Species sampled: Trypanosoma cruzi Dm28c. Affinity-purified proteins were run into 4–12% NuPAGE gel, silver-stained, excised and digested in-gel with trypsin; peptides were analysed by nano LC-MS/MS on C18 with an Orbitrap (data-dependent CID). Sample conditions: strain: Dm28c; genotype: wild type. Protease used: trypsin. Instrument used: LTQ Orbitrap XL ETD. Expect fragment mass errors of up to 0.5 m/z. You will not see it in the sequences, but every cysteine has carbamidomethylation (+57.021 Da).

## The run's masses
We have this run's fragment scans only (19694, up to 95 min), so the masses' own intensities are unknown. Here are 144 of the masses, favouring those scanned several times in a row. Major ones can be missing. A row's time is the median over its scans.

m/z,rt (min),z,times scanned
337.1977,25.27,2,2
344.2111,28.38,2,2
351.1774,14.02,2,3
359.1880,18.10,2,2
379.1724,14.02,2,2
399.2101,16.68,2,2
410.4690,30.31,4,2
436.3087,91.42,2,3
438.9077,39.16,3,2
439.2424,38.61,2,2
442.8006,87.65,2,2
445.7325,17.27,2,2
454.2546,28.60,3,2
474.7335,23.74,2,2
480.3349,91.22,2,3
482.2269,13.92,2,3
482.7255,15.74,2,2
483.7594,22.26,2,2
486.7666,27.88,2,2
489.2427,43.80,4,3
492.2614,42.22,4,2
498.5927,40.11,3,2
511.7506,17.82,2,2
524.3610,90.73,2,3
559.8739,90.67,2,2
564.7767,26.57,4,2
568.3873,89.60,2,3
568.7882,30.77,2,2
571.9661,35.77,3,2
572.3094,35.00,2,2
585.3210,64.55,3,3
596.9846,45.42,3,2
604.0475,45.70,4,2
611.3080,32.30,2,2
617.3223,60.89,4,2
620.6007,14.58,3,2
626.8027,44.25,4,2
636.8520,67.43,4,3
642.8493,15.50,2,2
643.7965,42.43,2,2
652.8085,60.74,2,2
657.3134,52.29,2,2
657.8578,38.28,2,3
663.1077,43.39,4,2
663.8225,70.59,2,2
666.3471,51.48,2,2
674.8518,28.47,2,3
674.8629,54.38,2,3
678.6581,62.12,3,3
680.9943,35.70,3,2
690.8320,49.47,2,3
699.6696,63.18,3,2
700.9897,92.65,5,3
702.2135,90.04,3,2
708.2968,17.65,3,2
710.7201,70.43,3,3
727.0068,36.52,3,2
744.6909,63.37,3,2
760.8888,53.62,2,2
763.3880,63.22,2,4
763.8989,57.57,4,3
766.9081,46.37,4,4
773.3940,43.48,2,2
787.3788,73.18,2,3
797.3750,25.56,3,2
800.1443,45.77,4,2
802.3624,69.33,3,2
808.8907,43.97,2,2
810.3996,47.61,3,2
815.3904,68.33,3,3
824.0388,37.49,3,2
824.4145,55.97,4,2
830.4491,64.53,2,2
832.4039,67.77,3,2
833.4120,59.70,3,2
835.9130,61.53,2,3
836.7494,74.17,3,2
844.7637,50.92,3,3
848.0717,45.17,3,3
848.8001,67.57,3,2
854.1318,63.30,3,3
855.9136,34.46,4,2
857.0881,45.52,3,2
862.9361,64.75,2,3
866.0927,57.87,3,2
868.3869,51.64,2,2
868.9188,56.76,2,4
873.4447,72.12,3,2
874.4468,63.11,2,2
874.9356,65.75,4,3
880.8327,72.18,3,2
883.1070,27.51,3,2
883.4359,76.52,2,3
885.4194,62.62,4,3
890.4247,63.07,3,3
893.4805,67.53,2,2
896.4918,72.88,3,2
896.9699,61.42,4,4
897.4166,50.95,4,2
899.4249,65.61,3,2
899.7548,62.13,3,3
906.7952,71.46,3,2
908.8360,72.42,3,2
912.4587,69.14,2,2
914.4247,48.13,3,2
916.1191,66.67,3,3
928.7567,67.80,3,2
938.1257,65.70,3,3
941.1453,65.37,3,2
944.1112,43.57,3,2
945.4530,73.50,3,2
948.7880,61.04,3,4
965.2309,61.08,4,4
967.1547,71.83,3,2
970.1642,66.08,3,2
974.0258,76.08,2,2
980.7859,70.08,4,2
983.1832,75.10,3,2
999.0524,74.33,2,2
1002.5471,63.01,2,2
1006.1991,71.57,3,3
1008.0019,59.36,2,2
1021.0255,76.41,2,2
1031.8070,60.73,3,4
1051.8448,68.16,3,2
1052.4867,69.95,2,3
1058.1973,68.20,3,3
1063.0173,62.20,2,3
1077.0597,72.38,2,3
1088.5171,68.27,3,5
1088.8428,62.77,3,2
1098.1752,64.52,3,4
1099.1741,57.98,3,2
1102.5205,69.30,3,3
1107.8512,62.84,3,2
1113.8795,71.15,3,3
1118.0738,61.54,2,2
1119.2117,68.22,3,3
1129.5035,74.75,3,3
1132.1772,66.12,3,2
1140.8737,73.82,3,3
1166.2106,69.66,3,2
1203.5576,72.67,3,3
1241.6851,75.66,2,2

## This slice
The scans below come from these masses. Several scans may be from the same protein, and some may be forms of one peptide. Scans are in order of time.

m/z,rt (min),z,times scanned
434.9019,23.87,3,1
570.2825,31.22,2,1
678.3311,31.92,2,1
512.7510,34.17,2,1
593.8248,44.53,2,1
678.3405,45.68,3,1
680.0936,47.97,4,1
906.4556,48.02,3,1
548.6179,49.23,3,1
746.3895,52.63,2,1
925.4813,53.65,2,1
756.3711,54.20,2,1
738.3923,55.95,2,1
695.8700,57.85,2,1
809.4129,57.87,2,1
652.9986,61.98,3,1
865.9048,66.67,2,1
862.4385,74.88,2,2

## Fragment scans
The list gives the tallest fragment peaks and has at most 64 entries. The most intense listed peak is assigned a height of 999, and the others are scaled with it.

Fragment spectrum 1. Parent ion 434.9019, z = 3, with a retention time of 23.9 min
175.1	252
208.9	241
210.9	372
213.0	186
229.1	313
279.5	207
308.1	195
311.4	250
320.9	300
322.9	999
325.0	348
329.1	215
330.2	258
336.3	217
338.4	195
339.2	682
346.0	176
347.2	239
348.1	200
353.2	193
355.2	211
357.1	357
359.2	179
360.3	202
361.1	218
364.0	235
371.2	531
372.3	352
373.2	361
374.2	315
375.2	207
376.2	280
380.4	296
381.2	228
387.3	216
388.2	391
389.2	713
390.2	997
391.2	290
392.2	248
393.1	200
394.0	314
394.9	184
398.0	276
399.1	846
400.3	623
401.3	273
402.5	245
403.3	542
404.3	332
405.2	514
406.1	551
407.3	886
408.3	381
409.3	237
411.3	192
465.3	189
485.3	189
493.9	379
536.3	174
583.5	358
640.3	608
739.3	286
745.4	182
Likeliest peptide: HAVLHNQEGIGK (85%) / something unlisted (15%)
From: oxoglutarate dehydrogenase (succinyl-transferring) (TCDM_02290, V5BWU3)
Peak annotations: 208.9: b2, 308.1: b3, 373.2: y7 2+, 465.3: b8 2+, 493.9: b9 2+, 583.5: y11 2+, 745.4: y7

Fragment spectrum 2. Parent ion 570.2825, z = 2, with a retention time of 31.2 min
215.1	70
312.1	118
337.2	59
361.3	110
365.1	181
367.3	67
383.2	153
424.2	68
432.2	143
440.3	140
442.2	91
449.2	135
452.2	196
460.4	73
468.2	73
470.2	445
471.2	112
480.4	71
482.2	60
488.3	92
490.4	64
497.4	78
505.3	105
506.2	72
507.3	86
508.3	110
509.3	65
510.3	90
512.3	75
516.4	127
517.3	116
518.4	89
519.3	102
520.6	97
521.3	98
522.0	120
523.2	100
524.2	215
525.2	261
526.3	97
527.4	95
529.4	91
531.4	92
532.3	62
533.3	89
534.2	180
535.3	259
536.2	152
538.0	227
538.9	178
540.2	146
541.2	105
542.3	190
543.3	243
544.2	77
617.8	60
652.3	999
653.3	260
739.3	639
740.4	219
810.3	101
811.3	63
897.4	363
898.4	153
Likeliest peptide: EISASPSTGYK (98%)
From: oxoglutarate dehydrogenase (succinyl-transferring) (TCDM_02290, V5BWU3)
Peak annotations: 215.1: a2, 312.1: b3-H2O, 367.3: y3, 383.2: b4-H2O, 449.2: y9 2+, 468.2: y4, 470.2: b5-H2O, 471.2: b5-H2O iso1, 488.3: b5, 652.3: y6, 653.3: y6 iso1, 739.3: y7, 740.4: y7 iso1, 810.3: y8, 811.3: y8 iso1, 897.4: y9, 898.4: y9 iso1

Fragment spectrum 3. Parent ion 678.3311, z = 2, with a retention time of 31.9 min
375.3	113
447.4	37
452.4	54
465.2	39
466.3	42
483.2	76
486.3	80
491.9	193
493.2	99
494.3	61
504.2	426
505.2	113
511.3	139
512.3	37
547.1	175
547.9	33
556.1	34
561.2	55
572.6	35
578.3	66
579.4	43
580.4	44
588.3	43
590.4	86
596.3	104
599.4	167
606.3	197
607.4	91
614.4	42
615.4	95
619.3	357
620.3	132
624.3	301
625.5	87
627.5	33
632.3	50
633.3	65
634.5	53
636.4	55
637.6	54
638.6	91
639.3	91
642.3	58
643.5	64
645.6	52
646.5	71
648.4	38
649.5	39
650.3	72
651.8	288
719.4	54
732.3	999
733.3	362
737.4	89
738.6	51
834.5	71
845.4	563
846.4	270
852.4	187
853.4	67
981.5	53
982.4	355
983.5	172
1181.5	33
Likeliest peptide: GTSQHILDEAER (99%)
From: CCT-beta (C4B63_252g22, A0A2V2UJF4)
Peak annotations: 375.3: y3, 483.2: a5, 486.3: y4-H2O, 491.9: y8 2+, 504.2: y4, 505.2: y4 iso1, 511.3: b5, 512.3: b5 iso1, 590.4: y10-H2O 2+, 596.3: a6, 599.4: y10 2+, 606.3: b6-H2O, 607.4: b6-H2O iso1, 619.3: y5, 620.3: y5 iso1, 624.3: b6, 625.5: b6 iso1, 719.4: b7-H2O, 732.3: y6, 733.3: y6 iso1, 737.4: b7, 738.6: b7 iso1, 834.5: b8-H2O, 845.4: y7, 846.4: y7 iso1, 852.4: b8, 853.4: b8 iso1, 981.5: b9, 982.4: y8, 983.5: y8 iso1, 1181.5: b11

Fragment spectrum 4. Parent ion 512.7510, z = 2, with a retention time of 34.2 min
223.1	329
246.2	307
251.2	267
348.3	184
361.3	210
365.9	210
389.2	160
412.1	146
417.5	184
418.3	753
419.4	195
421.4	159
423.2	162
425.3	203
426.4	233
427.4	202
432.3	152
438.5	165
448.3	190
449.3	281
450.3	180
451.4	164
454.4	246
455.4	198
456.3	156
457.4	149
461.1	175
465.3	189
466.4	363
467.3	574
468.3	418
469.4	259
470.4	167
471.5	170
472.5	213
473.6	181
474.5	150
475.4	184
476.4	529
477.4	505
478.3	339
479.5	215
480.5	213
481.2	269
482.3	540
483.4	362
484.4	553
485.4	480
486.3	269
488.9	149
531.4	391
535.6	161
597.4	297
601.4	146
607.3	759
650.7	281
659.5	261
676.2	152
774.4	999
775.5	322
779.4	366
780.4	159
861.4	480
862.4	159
Likeliest peptide: YSDQLGDVK (99%)
From: oxoglutarate dehydrogenase (succinyl-transferring) (TCDM_02290, V5BWU3)
Peak annotations: 223.1: a2, 246.2: y2, 251.2: b2, 361.3: y3, 418.3: y4, 419.4: y4 iso1, 531.4: y5, 607.3: b5, 659.5: y6, 774.4: y7, 775.5: y7 iso1, 779.4: b7, 780.4: b7 iso1, 861.4: y8, 862.4: y8 iso1

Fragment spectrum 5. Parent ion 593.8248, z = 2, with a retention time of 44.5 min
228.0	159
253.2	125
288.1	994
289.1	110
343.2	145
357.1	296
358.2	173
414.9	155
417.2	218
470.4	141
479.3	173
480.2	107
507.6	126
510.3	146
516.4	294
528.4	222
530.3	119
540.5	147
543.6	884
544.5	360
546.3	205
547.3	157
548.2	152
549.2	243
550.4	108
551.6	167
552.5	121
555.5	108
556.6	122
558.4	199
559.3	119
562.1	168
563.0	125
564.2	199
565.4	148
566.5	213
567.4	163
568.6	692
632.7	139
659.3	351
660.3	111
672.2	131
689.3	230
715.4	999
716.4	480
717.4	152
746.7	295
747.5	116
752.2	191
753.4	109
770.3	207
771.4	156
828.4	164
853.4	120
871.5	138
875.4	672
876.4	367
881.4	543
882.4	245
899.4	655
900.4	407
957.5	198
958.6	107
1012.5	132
Likeliest peptide: TLQNALEELR (90%)
From: Dynein heavy chain, cytosolic (TCDM_04855, V5DGE3)
Peak annotations: 288.1: y2, 343.2: b3, 417.2: y3, 543.6: y9 2+, 546.3: y4, 659.3: y5, 660.3: y5 iso1, 770.3: b7, 881.4: b8-H2O, 899.4: b8, 900.4: b8 iso1, 1012.5: b9

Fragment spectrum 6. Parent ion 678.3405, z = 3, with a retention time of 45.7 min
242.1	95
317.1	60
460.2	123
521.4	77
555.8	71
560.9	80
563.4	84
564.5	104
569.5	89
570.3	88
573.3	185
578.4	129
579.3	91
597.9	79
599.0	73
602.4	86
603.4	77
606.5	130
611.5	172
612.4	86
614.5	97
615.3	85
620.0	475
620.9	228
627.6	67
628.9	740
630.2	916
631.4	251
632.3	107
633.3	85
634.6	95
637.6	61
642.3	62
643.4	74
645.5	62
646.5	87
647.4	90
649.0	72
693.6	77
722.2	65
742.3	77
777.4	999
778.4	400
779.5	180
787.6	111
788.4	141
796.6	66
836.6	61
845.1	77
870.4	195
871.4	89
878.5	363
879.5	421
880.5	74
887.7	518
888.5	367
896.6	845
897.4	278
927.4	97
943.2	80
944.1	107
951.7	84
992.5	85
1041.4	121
Likeliest peptide: LQAEHYQGNNTFGIDVVK (99%)
From: CCT-beta (C4B63_252g22, A0A2V2UJF4)
Peak annotations: 242.1: b2, 460.2: y4, 521.4: b9 2+, 573.3: y5, 578.4: b10 2+, 597.9: y16 3+, 620.0: b11-H2O 2+, 628.9: b11 2+, 630.2: y6, 631.4: y6 iso1, 646.5: y12 2+, 742.3: b6, 777.4: y7, 778.4: y7 iso1, 787.6: b14 2+ or y14-H2O 2+, 796.6: y14 2+, 845.1: b15 2+, 870.4: b7, 871.4: b7 iso1, 878.5: y8, 896.6: y16 2+, 927.4: b8, 944.1: b17 2+, 992.5: y9, 1041.4: b9

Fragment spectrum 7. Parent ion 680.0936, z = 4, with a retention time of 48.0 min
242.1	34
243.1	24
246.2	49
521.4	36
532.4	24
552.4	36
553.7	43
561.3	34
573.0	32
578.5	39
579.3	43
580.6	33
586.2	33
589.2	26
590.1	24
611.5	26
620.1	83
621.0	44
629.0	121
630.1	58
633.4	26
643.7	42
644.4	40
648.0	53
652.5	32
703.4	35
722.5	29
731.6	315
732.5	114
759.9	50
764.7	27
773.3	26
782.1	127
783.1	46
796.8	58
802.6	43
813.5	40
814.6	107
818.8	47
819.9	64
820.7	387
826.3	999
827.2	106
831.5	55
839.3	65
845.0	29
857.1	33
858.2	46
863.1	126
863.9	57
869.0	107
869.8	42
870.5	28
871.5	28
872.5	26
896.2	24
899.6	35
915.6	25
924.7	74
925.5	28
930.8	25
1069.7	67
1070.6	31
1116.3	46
Compared with scan 6, this peptide measures about 684.35 Da heavier. Shared peaks include that scan's b2, b7, b11 2+ and b15 2+. Shifted by that mass, divided by the ion's charge: that scan's y16 3+ to 826.3 (y23 3+ here).
Likeliest peptide: LQAEHYQGNNTFGIDVVKGDVADVK (99%)
From: CCT-beta (C4B63_252g22, A0A2V2UJF4)
Peak annotations: 242.1: b2, 246.2: y2, 561.3: b5-H2O, 579.3: b5, 629.0: b11 2+, 703.4: y7, 731.6: y14 2+, 782.1: y15 2+, 813.5: y8-H2O, 826.3: y23 3+, 831.5: y8, 845.0: b15 2+, 863.1: y24-H2O 3+ or y24-NH3 3+, 869.0: y24 3+, 870.5: b7, 896.2: y17 2+, 924.7: y18 2+

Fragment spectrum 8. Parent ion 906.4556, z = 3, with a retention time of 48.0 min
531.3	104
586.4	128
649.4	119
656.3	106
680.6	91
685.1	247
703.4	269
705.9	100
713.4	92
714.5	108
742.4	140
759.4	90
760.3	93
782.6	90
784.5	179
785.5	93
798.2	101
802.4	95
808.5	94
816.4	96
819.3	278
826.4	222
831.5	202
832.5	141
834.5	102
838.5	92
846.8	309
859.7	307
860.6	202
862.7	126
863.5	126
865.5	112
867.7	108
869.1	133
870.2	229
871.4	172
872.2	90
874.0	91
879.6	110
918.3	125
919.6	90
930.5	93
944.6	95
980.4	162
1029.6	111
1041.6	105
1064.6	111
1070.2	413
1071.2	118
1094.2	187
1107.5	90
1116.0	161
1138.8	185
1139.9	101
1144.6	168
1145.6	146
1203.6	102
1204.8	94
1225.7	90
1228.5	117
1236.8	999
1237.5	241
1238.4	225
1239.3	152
Against scan 6, the neutral mass is about 684.35 Da heavier. Recurring here: that scan's b6 and b9. Shifted by that mass, divided by the ion's charge: that scan's y4 to 1144.6 (y11 here), y14 2+ to 1138.8 (y21 2+ here).
Likeliest peptide: LQAEHYQGNNTFGIDVVKGDVADVK (99%)
From: CCT-beta (C4B63_252g22, A0A2V2UJF4)
Peak annotations: 531.3: y5, 703.4: y7, 742.4: b6, 831.5: y8, 930.5: y9, 1029.6: y10, 1041.6: b9, 1070.2: y20 2+, 1094.2: b20 2+, 1138.8: y21 2+, 1144.6: y11, 1145.6: y11 iso1, 1236.8: b23 2+

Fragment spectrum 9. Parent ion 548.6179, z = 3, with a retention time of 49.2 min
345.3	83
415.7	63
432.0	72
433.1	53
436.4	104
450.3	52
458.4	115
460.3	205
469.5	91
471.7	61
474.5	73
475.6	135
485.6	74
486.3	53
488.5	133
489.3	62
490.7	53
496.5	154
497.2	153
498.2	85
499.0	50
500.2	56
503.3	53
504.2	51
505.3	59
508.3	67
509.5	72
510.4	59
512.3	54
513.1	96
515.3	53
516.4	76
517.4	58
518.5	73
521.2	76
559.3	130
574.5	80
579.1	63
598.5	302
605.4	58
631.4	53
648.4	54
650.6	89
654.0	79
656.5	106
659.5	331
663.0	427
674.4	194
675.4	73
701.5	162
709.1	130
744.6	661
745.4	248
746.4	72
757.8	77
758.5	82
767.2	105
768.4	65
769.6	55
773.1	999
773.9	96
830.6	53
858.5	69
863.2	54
Likeliest peptide: VGYELSHIADVDVAR (99%)
From: oxoglutarate dehydrogenase (succinyl-transferring) (TCDM_02290, V5BWU3)
Peak annotations: 345.3: y3, 450.3: b8 2+, 460.3: y4, 559.3: y5, 598.5: y11 2+, 650.6: b12 2+, 663.0: y12 2+, 674.4: y6, 675.4: y6 iso1, 744.6: y13 2+, 768.4: b7-H2O, 773.1: y14 2+, 858.5: y8

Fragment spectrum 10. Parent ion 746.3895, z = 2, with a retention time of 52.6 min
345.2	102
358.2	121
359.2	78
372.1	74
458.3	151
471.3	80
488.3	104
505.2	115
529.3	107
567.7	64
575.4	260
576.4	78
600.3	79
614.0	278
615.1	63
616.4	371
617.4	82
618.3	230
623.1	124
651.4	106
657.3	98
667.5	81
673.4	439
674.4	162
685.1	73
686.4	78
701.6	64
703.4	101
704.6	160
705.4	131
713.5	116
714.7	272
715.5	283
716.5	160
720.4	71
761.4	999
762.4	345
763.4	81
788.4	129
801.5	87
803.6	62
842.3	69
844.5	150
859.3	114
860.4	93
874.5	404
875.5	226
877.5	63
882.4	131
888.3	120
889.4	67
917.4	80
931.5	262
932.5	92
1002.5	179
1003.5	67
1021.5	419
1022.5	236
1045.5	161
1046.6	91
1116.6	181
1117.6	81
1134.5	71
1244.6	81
Likeliest peptide: IDEIM[Oxidation]IGESTVIR (99%)
From: CCT-beta (C4B63_252g22, A0A2V2UJF4)
Peak annotations: 358.2: b3, 471.3: b4, 488.3: y4, 567.7: y10 2+, 575.4: y5, 576.4: y5 iso1, 600.3: b5-H2O, 618.3: b5, 686.4: y6-H2O, 703.4: a6, 761.4: y7, 762.4: y7 iso1, 788.4: b7, 874.5: y8, 875.5: y8 iso1, 917.4: b8, 1021.5: y9, 1022.5: y9 iso1, 1116.6: y10-H2O, 1134.5: y10

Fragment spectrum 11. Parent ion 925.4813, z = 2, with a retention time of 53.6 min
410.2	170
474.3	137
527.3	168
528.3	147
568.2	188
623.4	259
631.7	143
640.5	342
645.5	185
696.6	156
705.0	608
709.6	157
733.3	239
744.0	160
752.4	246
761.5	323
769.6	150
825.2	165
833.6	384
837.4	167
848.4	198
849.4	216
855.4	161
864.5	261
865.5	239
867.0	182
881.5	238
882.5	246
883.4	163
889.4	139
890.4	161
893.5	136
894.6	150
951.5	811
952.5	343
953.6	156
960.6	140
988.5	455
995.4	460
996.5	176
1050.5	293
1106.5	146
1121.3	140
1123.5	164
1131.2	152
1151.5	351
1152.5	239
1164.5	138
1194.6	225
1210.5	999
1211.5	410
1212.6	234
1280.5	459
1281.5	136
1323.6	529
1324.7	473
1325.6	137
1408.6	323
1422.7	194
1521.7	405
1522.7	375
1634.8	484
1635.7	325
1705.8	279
Likeliest peptide: ALGADVLSQFDETEKVK (99%)
From: CCT-beta (C4B63_252g22, A0A2V2UJF4)
Peak annotations: 410.2: b5-H2O, 527.3: b6, 640.5: b7, 733.3: y6, 769.6: y13 2+, 833.6: y15 2+, 837.4: b9-H2O, 848.4: y7, 855.4: b9, 995.4: y8, 996.5: y8 iso1, 1106.5: y9-NH3, 1123.5: y9, 1210.5: y10, 1211.5: y10 iso1, 1323.6: y11, 1324.7: y11 iso1, 1422.7: y12

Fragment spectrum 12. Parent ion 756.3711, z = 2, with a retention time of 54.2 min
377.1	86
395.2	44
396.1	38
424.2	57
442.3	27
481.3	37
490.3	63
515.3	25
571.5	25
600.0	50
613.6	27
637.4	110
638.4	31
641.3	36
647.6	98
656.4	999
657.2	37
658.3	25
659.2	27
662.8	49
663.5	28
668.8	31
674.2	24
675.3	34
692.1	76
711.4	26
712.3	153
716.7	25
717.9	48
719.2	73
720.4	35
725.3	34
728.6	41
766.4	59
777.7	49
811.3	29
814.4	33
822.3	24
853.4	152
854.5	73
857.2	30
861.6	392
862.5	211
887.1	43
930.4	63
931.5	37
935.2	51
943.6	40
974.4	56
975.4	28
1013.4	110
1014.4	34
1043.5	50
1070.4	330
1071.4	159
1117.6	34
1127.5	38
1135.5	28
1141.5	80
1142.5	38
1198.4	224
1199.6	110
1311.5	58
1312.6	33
Likeliest peptide: TVLGAGCSEFLMAR (99%)
From: CCT-beta (C4B63_252g22, A0A2V2UJF4)
Peak annotations: 377.1: y3, 424.2: b5-H2O, 442.3: b5, 481.3: b6-H2O, 490.3: y4, 637.4: y5, 638.4: y5 iso1, 641.3: b7-H2O, 656.4: y12 2+, 659.2: b7, 766.4: y6, 853.4: y7, 854.5: y7 iso1, 857.2: b9-H2O, 1013.4: y8, 1014.4: y8 iso1, 1070.4: y9, 1071.4: y9 iso1, 1135.5: b11, 1141.5: y10, 1142.5: y10 iso1, 1198.4: y11, 1199.6: y11 iso1, 1311.5: y12, 1312.6: y12 iso1

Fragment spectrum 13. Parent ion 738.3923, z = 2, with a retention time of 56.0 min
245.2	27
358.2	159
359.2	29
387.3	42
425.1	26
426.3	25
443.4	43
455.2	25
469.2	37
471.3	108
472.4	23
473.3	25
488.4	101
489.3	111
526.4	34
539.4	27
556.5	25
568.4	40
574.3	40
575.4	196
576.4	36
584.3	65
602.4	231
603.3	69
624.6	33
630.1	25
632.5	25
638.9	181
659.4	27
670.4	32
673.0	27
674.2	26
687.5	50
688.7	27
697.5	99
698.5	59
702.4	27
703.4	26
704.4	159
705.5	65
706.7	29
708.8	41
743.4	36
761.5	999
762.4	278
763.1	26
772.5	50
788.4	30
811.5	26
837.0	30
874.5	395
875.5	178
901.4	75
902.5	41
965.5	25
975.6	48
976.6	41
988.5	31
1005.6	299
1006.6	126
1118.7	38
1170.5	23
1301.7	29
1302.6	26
Against scan 10, this peptide measures about 15.99 Da lighter. The peaks in common include scan 10's b3, b4, y4, y5, y7 and y8. Moved by the same mass: scan 10's b5 to 602.4, b7 to 772.5, b8 to 901.4, y9 to 1005.6, y10 to 1118.7.
Likeliest peptide: IDEIMIGESTVIR (99%)
From: CCT-beta (C4B63_252g22, A0A2V2UJF4)
Peak annotations: 358.2: b3, 359.2: b3 iso1, 387.3: y3, 443.4: a4, 471.3: b4, 472.4: b4 iso1, 488.4: y4, 574.3: a5, 575.4: y5, 576.4: y5 iso1, 584.3: b5-H2O, 602.4: b5, 603.3: b5 iso1, 624.6: y11 2+, 697.5: b6-H2O, 698.5: b6-H2O iso1, 704.4: y6, 705.5: y6 iso1, 743.4: y7-H2O, 761.5: y7, 762.4: y7 iso1, 772.5: b7, 874.5: y8, 875.5: y8 iso1, 901.4: b8, 902.5: b8 iso1, 988.5: b9, 1005.6: y9, 1006.6: y9 iso1, 1118.7: y10, 1170.5: b11-H2O, 1301.7: b12, 1302.6: b12 iso1

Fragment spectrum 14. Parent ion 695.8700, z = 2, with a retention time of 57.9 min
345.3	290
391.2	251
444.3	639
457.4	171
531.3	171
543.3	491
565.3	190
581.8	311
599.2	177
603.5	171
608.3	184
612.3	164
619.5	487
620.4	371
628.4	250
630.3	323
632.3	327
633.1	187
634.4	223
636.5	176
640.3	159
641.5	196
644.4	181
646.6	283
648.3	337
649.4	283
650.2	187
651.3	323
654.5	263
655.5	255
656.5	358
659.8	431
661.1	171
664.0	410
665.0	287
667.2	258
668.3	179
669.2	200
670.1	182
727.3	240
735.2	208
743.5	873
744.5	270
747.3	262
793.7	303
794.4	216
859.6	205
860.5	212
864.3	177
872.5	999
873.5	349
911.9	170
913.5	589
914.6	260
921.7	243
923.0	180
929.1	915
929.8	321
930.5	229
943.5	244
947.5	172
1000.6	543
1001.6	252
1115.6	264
Likeliest peptide: FGADGAESLVVGLR (99%)
From: oxoglutarate dehydrogenase (succinyl-transferring) (TCDM_02290, V5BWU3)
Peak annotations: 345.3: y3, 391.2: b4, 444.3: y4, 543.3: y5, 630.3: b7-H2O, 648.3: b7, 656.5: y6, 743.5: y7, 744.5: y7 iso1, 872.5: y8, 873.5: y8 iso1, 943.5: y9, 947.5: b10, 1000.6: y10, 1001.6: y10 iso1, 1115.6: y11

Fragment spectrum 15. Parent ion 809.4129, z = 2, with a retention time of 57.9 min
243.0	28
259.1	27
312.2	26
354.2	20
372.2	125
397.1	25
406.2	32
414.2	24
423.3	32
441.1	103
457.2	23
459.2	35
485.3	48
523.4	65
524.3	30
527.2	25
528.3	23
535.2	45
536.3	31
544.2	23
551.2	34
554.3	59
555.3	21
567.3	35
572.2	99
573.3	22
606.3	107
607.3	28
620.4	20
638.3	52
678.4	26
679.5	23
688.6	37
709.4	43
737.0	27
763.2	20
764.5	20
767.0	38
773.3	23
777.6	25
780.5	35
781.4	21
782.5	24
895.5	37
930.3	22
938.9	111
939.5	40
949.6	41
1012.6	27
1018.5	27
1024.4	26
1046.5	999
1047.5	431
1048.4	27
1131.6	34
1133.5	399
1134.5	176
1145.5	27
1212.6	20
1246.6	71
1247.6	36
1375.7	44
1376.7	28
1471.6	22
Likeliest peptide: IEELSPFPVAEMQK (99%)
From: oxoglutarate dehydrogenase (succinyl-transferring) (TCDM_02290, V5BWU3)
Peak annotations: 243.0: b2, 354.2: b3-H2O, 372.2: b3, 406.2: y3, 457.2: a4, 485.3: b4, 535.2: y4, 544.2: a5, 554.3: b5-H2O, 567.3: y10 2+, 572.2: b5, 573.3: b5 iso1, 606.3: y5, 607.3: y5 iso1, 895.5: b8-H2O, 949.6: y8, 1012.6: b9, 1046.5: y9, 1047.5: y9 iso1, 1133.5: y10, 1134.5: y10 iso1, 1212.6: b11, 1246.6: y11, 1247.6: y11 iso1, 1375.7: y12, 1376.7: y12 iso1, 1471.6: b13

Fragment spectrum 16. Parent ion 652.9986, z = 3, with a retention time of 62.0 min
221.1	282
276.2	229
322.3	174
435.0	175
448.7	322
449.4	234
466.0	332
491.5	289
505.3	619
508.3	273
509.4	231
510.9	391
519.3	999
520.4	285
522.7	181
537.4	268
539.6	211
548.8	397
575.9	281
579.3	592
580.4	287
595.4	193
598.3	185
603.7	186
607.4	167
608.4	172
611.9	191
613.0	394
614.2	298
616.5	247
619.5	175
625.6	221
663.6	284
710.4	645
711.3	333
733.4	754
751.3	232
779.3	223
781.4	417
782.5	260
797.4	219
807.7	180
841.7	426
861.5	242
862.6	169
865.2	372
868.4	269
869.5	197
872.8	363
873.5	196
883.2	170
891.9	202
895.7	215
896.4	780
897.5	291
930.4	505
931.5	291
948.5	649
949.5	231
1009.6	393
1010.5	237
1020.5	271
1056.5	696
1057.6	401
Likeliest peptide: SIHDALCVISQTINETR (99%)
From: CCT-beta (C4B63_252g22, A0A2V2UJF4)
Peak annotations: 276.2: y2, 448.7: b8 2+, 505.3: b9 2+, 519.3: y4, 520.4: y4 iso1, 548.8: b10 2+, 613.0: b11 2+, 663.6: b12 2+, 733.4: y6, 779.3: b7-H2O, 797.4: b7, 841.7: b15 2+, 861.5: y7, 862.6: y7 iso1, 883.2: b16-H2O 2+, 891.9: b16 2+, 896.4: b8, 897.5: b8 iso1, 948.5: y8, 949.5: y8 iso1, 1009.6: b9, 1010.5: b9 iso1

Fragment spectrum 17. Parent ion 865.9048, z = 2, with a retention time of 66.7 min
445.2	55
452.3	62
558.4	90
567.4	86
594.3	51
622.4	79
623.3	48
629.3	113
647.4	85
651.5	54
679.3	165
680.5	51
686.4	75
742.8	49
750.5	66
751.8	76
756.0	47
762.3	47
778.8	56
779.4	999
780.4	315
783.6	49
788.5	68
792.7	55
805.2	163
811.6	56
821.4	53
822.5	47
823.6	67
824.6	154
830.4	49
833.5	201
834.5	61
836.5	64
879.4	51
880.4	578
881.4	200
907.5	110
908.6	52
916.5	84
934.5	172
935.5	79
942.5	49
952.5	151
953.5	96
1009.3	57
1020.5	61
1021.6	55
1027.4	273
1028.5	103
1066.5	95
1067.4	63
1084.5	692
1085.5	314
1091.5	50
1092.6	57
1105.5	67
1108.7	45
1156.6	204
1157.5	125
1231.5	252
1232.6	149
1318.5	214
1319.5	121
Likeliest peptide: LDLASFGFTPDDYNR (99%)
From: oxoglutarate dehydrogenase (succinyl-transferring) (TCDM_02290, V5BWU3)
Peak annotations: 452.3: y3, 567.4: y4, 629.3: b6-H2O, 647.4: b6, 686.4: b7-H2O, 751.8: y13 2+, 762.3: y6-NH3, 779.4: y6, 780.4: y6 iso1, 833.5: b8-H2O, 834.5: b8-H2O iso1, 880.4: y7, 881.4: y7 iso1, 934.5: b9-H2O, 935.5: b9-H2O iso1, 952.5: b9, 953.5: b9 iso1, 1027.4: y8, 1028.5: y8 iso1, 1066.5: y9-H2O, 1084.5: y9, 1085.5: y9 iso1, 1231.5: y10, 1232.6: y10 iso1, 1318.5: y11, 1319.5: y11 iso1

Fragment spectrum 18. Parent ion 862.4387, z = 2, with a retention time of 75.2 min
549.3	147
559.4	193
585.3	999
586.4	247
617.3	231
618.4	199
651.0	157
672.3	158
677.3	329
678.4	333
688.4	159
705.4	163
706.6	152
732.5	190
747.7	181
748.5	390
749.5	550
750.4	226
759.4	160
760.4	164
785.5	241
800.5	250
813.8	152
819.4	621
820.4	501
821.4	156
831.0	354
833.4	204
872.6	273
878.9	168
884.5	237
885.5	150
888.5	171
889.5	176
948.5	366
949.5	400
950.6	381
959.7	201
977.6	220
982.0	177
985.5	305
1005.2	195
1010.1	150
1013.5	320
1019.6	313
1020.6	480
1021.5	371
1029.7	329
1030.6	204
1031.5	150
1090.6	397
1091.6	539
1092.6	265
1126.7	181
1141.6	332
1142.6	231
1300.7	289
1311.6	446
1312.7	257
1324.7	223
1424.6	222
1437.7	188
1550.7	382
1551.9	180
Likeliest peptide: NSVLGYAAEAAEM[Oxidation]ILR (90%)
From: CCT-beta (C4B63_252g22, A0A2V2UJF4)
Peak annotations: 617.3: b6-NH3, 677.3: y5, 688.4: b7-NH3, 705.4: b7, 748.5: y6, 759.4: b8-NH3, 819.4: y7, 888.5: b9-NH3, 948.5: y8, 1019.6: y9, 1090.6: y10

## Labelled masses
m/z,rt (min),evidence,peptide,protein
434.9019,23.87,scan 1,HAVLHNQEGIGK,oxoglutarate dehydrogenase (succinyl-transferring) (V5BWU3)
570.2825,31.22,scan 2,EISASPSTGYK,oxoglutarate dehydrogenase (succinyl-transferring) (V5BWU3)
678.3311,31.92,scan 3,GTSQHILDEAER,CCT-beta (A0A2V2UJF4)
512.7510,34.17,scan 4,YSDQLGDVK,oxoglutarate dehydrogenase (succinyl-transferring) (V5BWU3)
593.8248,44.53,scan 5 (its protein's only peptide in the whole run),TLQNALEELR,"Dynein heavy chain, cytosolic (V5DGE3) (rests on one peptide)"
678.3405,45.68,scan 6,LQAEHYQGNNTFGIDVVK,CCT-beta (A0A2V2UJF4)
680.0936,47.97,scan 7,LQAEHYQGNNTFGIDVVKGDVADVK,CCT-beta (A0A2V2UJF4)
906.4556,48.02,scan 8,LQAEHYQGNNTFGIDVVKGDVADVK,CCT-beta (A0A2V2UJF4)
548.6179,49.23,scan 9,VGYELSHIADVDVAR,oxoglutarate dehydrogenase (succinyl-transferring) (V5BWU3)
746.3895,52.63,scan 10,IDEIM[Oxidation]IGESTVIR,CCT-beta (A0A2V2UJF4)
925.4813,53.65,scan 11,ALGADVLSQFDETEKVK,CCT-beta (A0A2V2UJF4)
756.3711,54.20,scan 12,TVLGAGCSEFLMAR,CCT-beta (A0A2V2UJF4)
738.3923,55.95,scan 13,IDEIMIGESTVIR,CCT-beta (A0A2V2UJF4)
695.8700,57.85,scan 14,FGADGAESLVVGLR,oxoglutarate dehydrogenase (succinyl-transferring) (V5BWU3)
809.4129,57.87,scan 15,IEELSPFPVAEMQK,oxoglutarate dehydrogenase (succinyl-transferring) (V5BWU3)
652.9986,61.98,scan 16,SIHDALCVISQTINETR,CCT-beta (A0A2V2UJF4)
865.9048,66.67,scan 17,LDLASFGFTPDDYNR,oxoglutarate dehydrogenase (succinyl-transferring) (V5BWU3)
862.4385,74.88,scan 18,NSVLGYAAEAAEM[Oxidation]ILR,CCT-beta (A0A2V2UJF4)

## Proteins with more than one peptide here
- Scans 1, 2, 4, 9, 14, 15 and 17: 7 peptides of oxoglutarate dehydrogenase (succinyl-transferring) (TCDM_02290, V5BWU3). These scans cover residues 161-175, 213-227, 279-292, 598-606, 690-701, 921-934 and 980-990 of its 1006 residues.
- Scans 3, 6, 7, 8, 10, 11, 12, 13, 16 and 18: 8 peptides of CCT-beta (C4B63_252g22, A0A2V2UJF4). These scans cover residues 325-341, 348-360, 376-418, 464-488 and 500-515 of its 529 residues.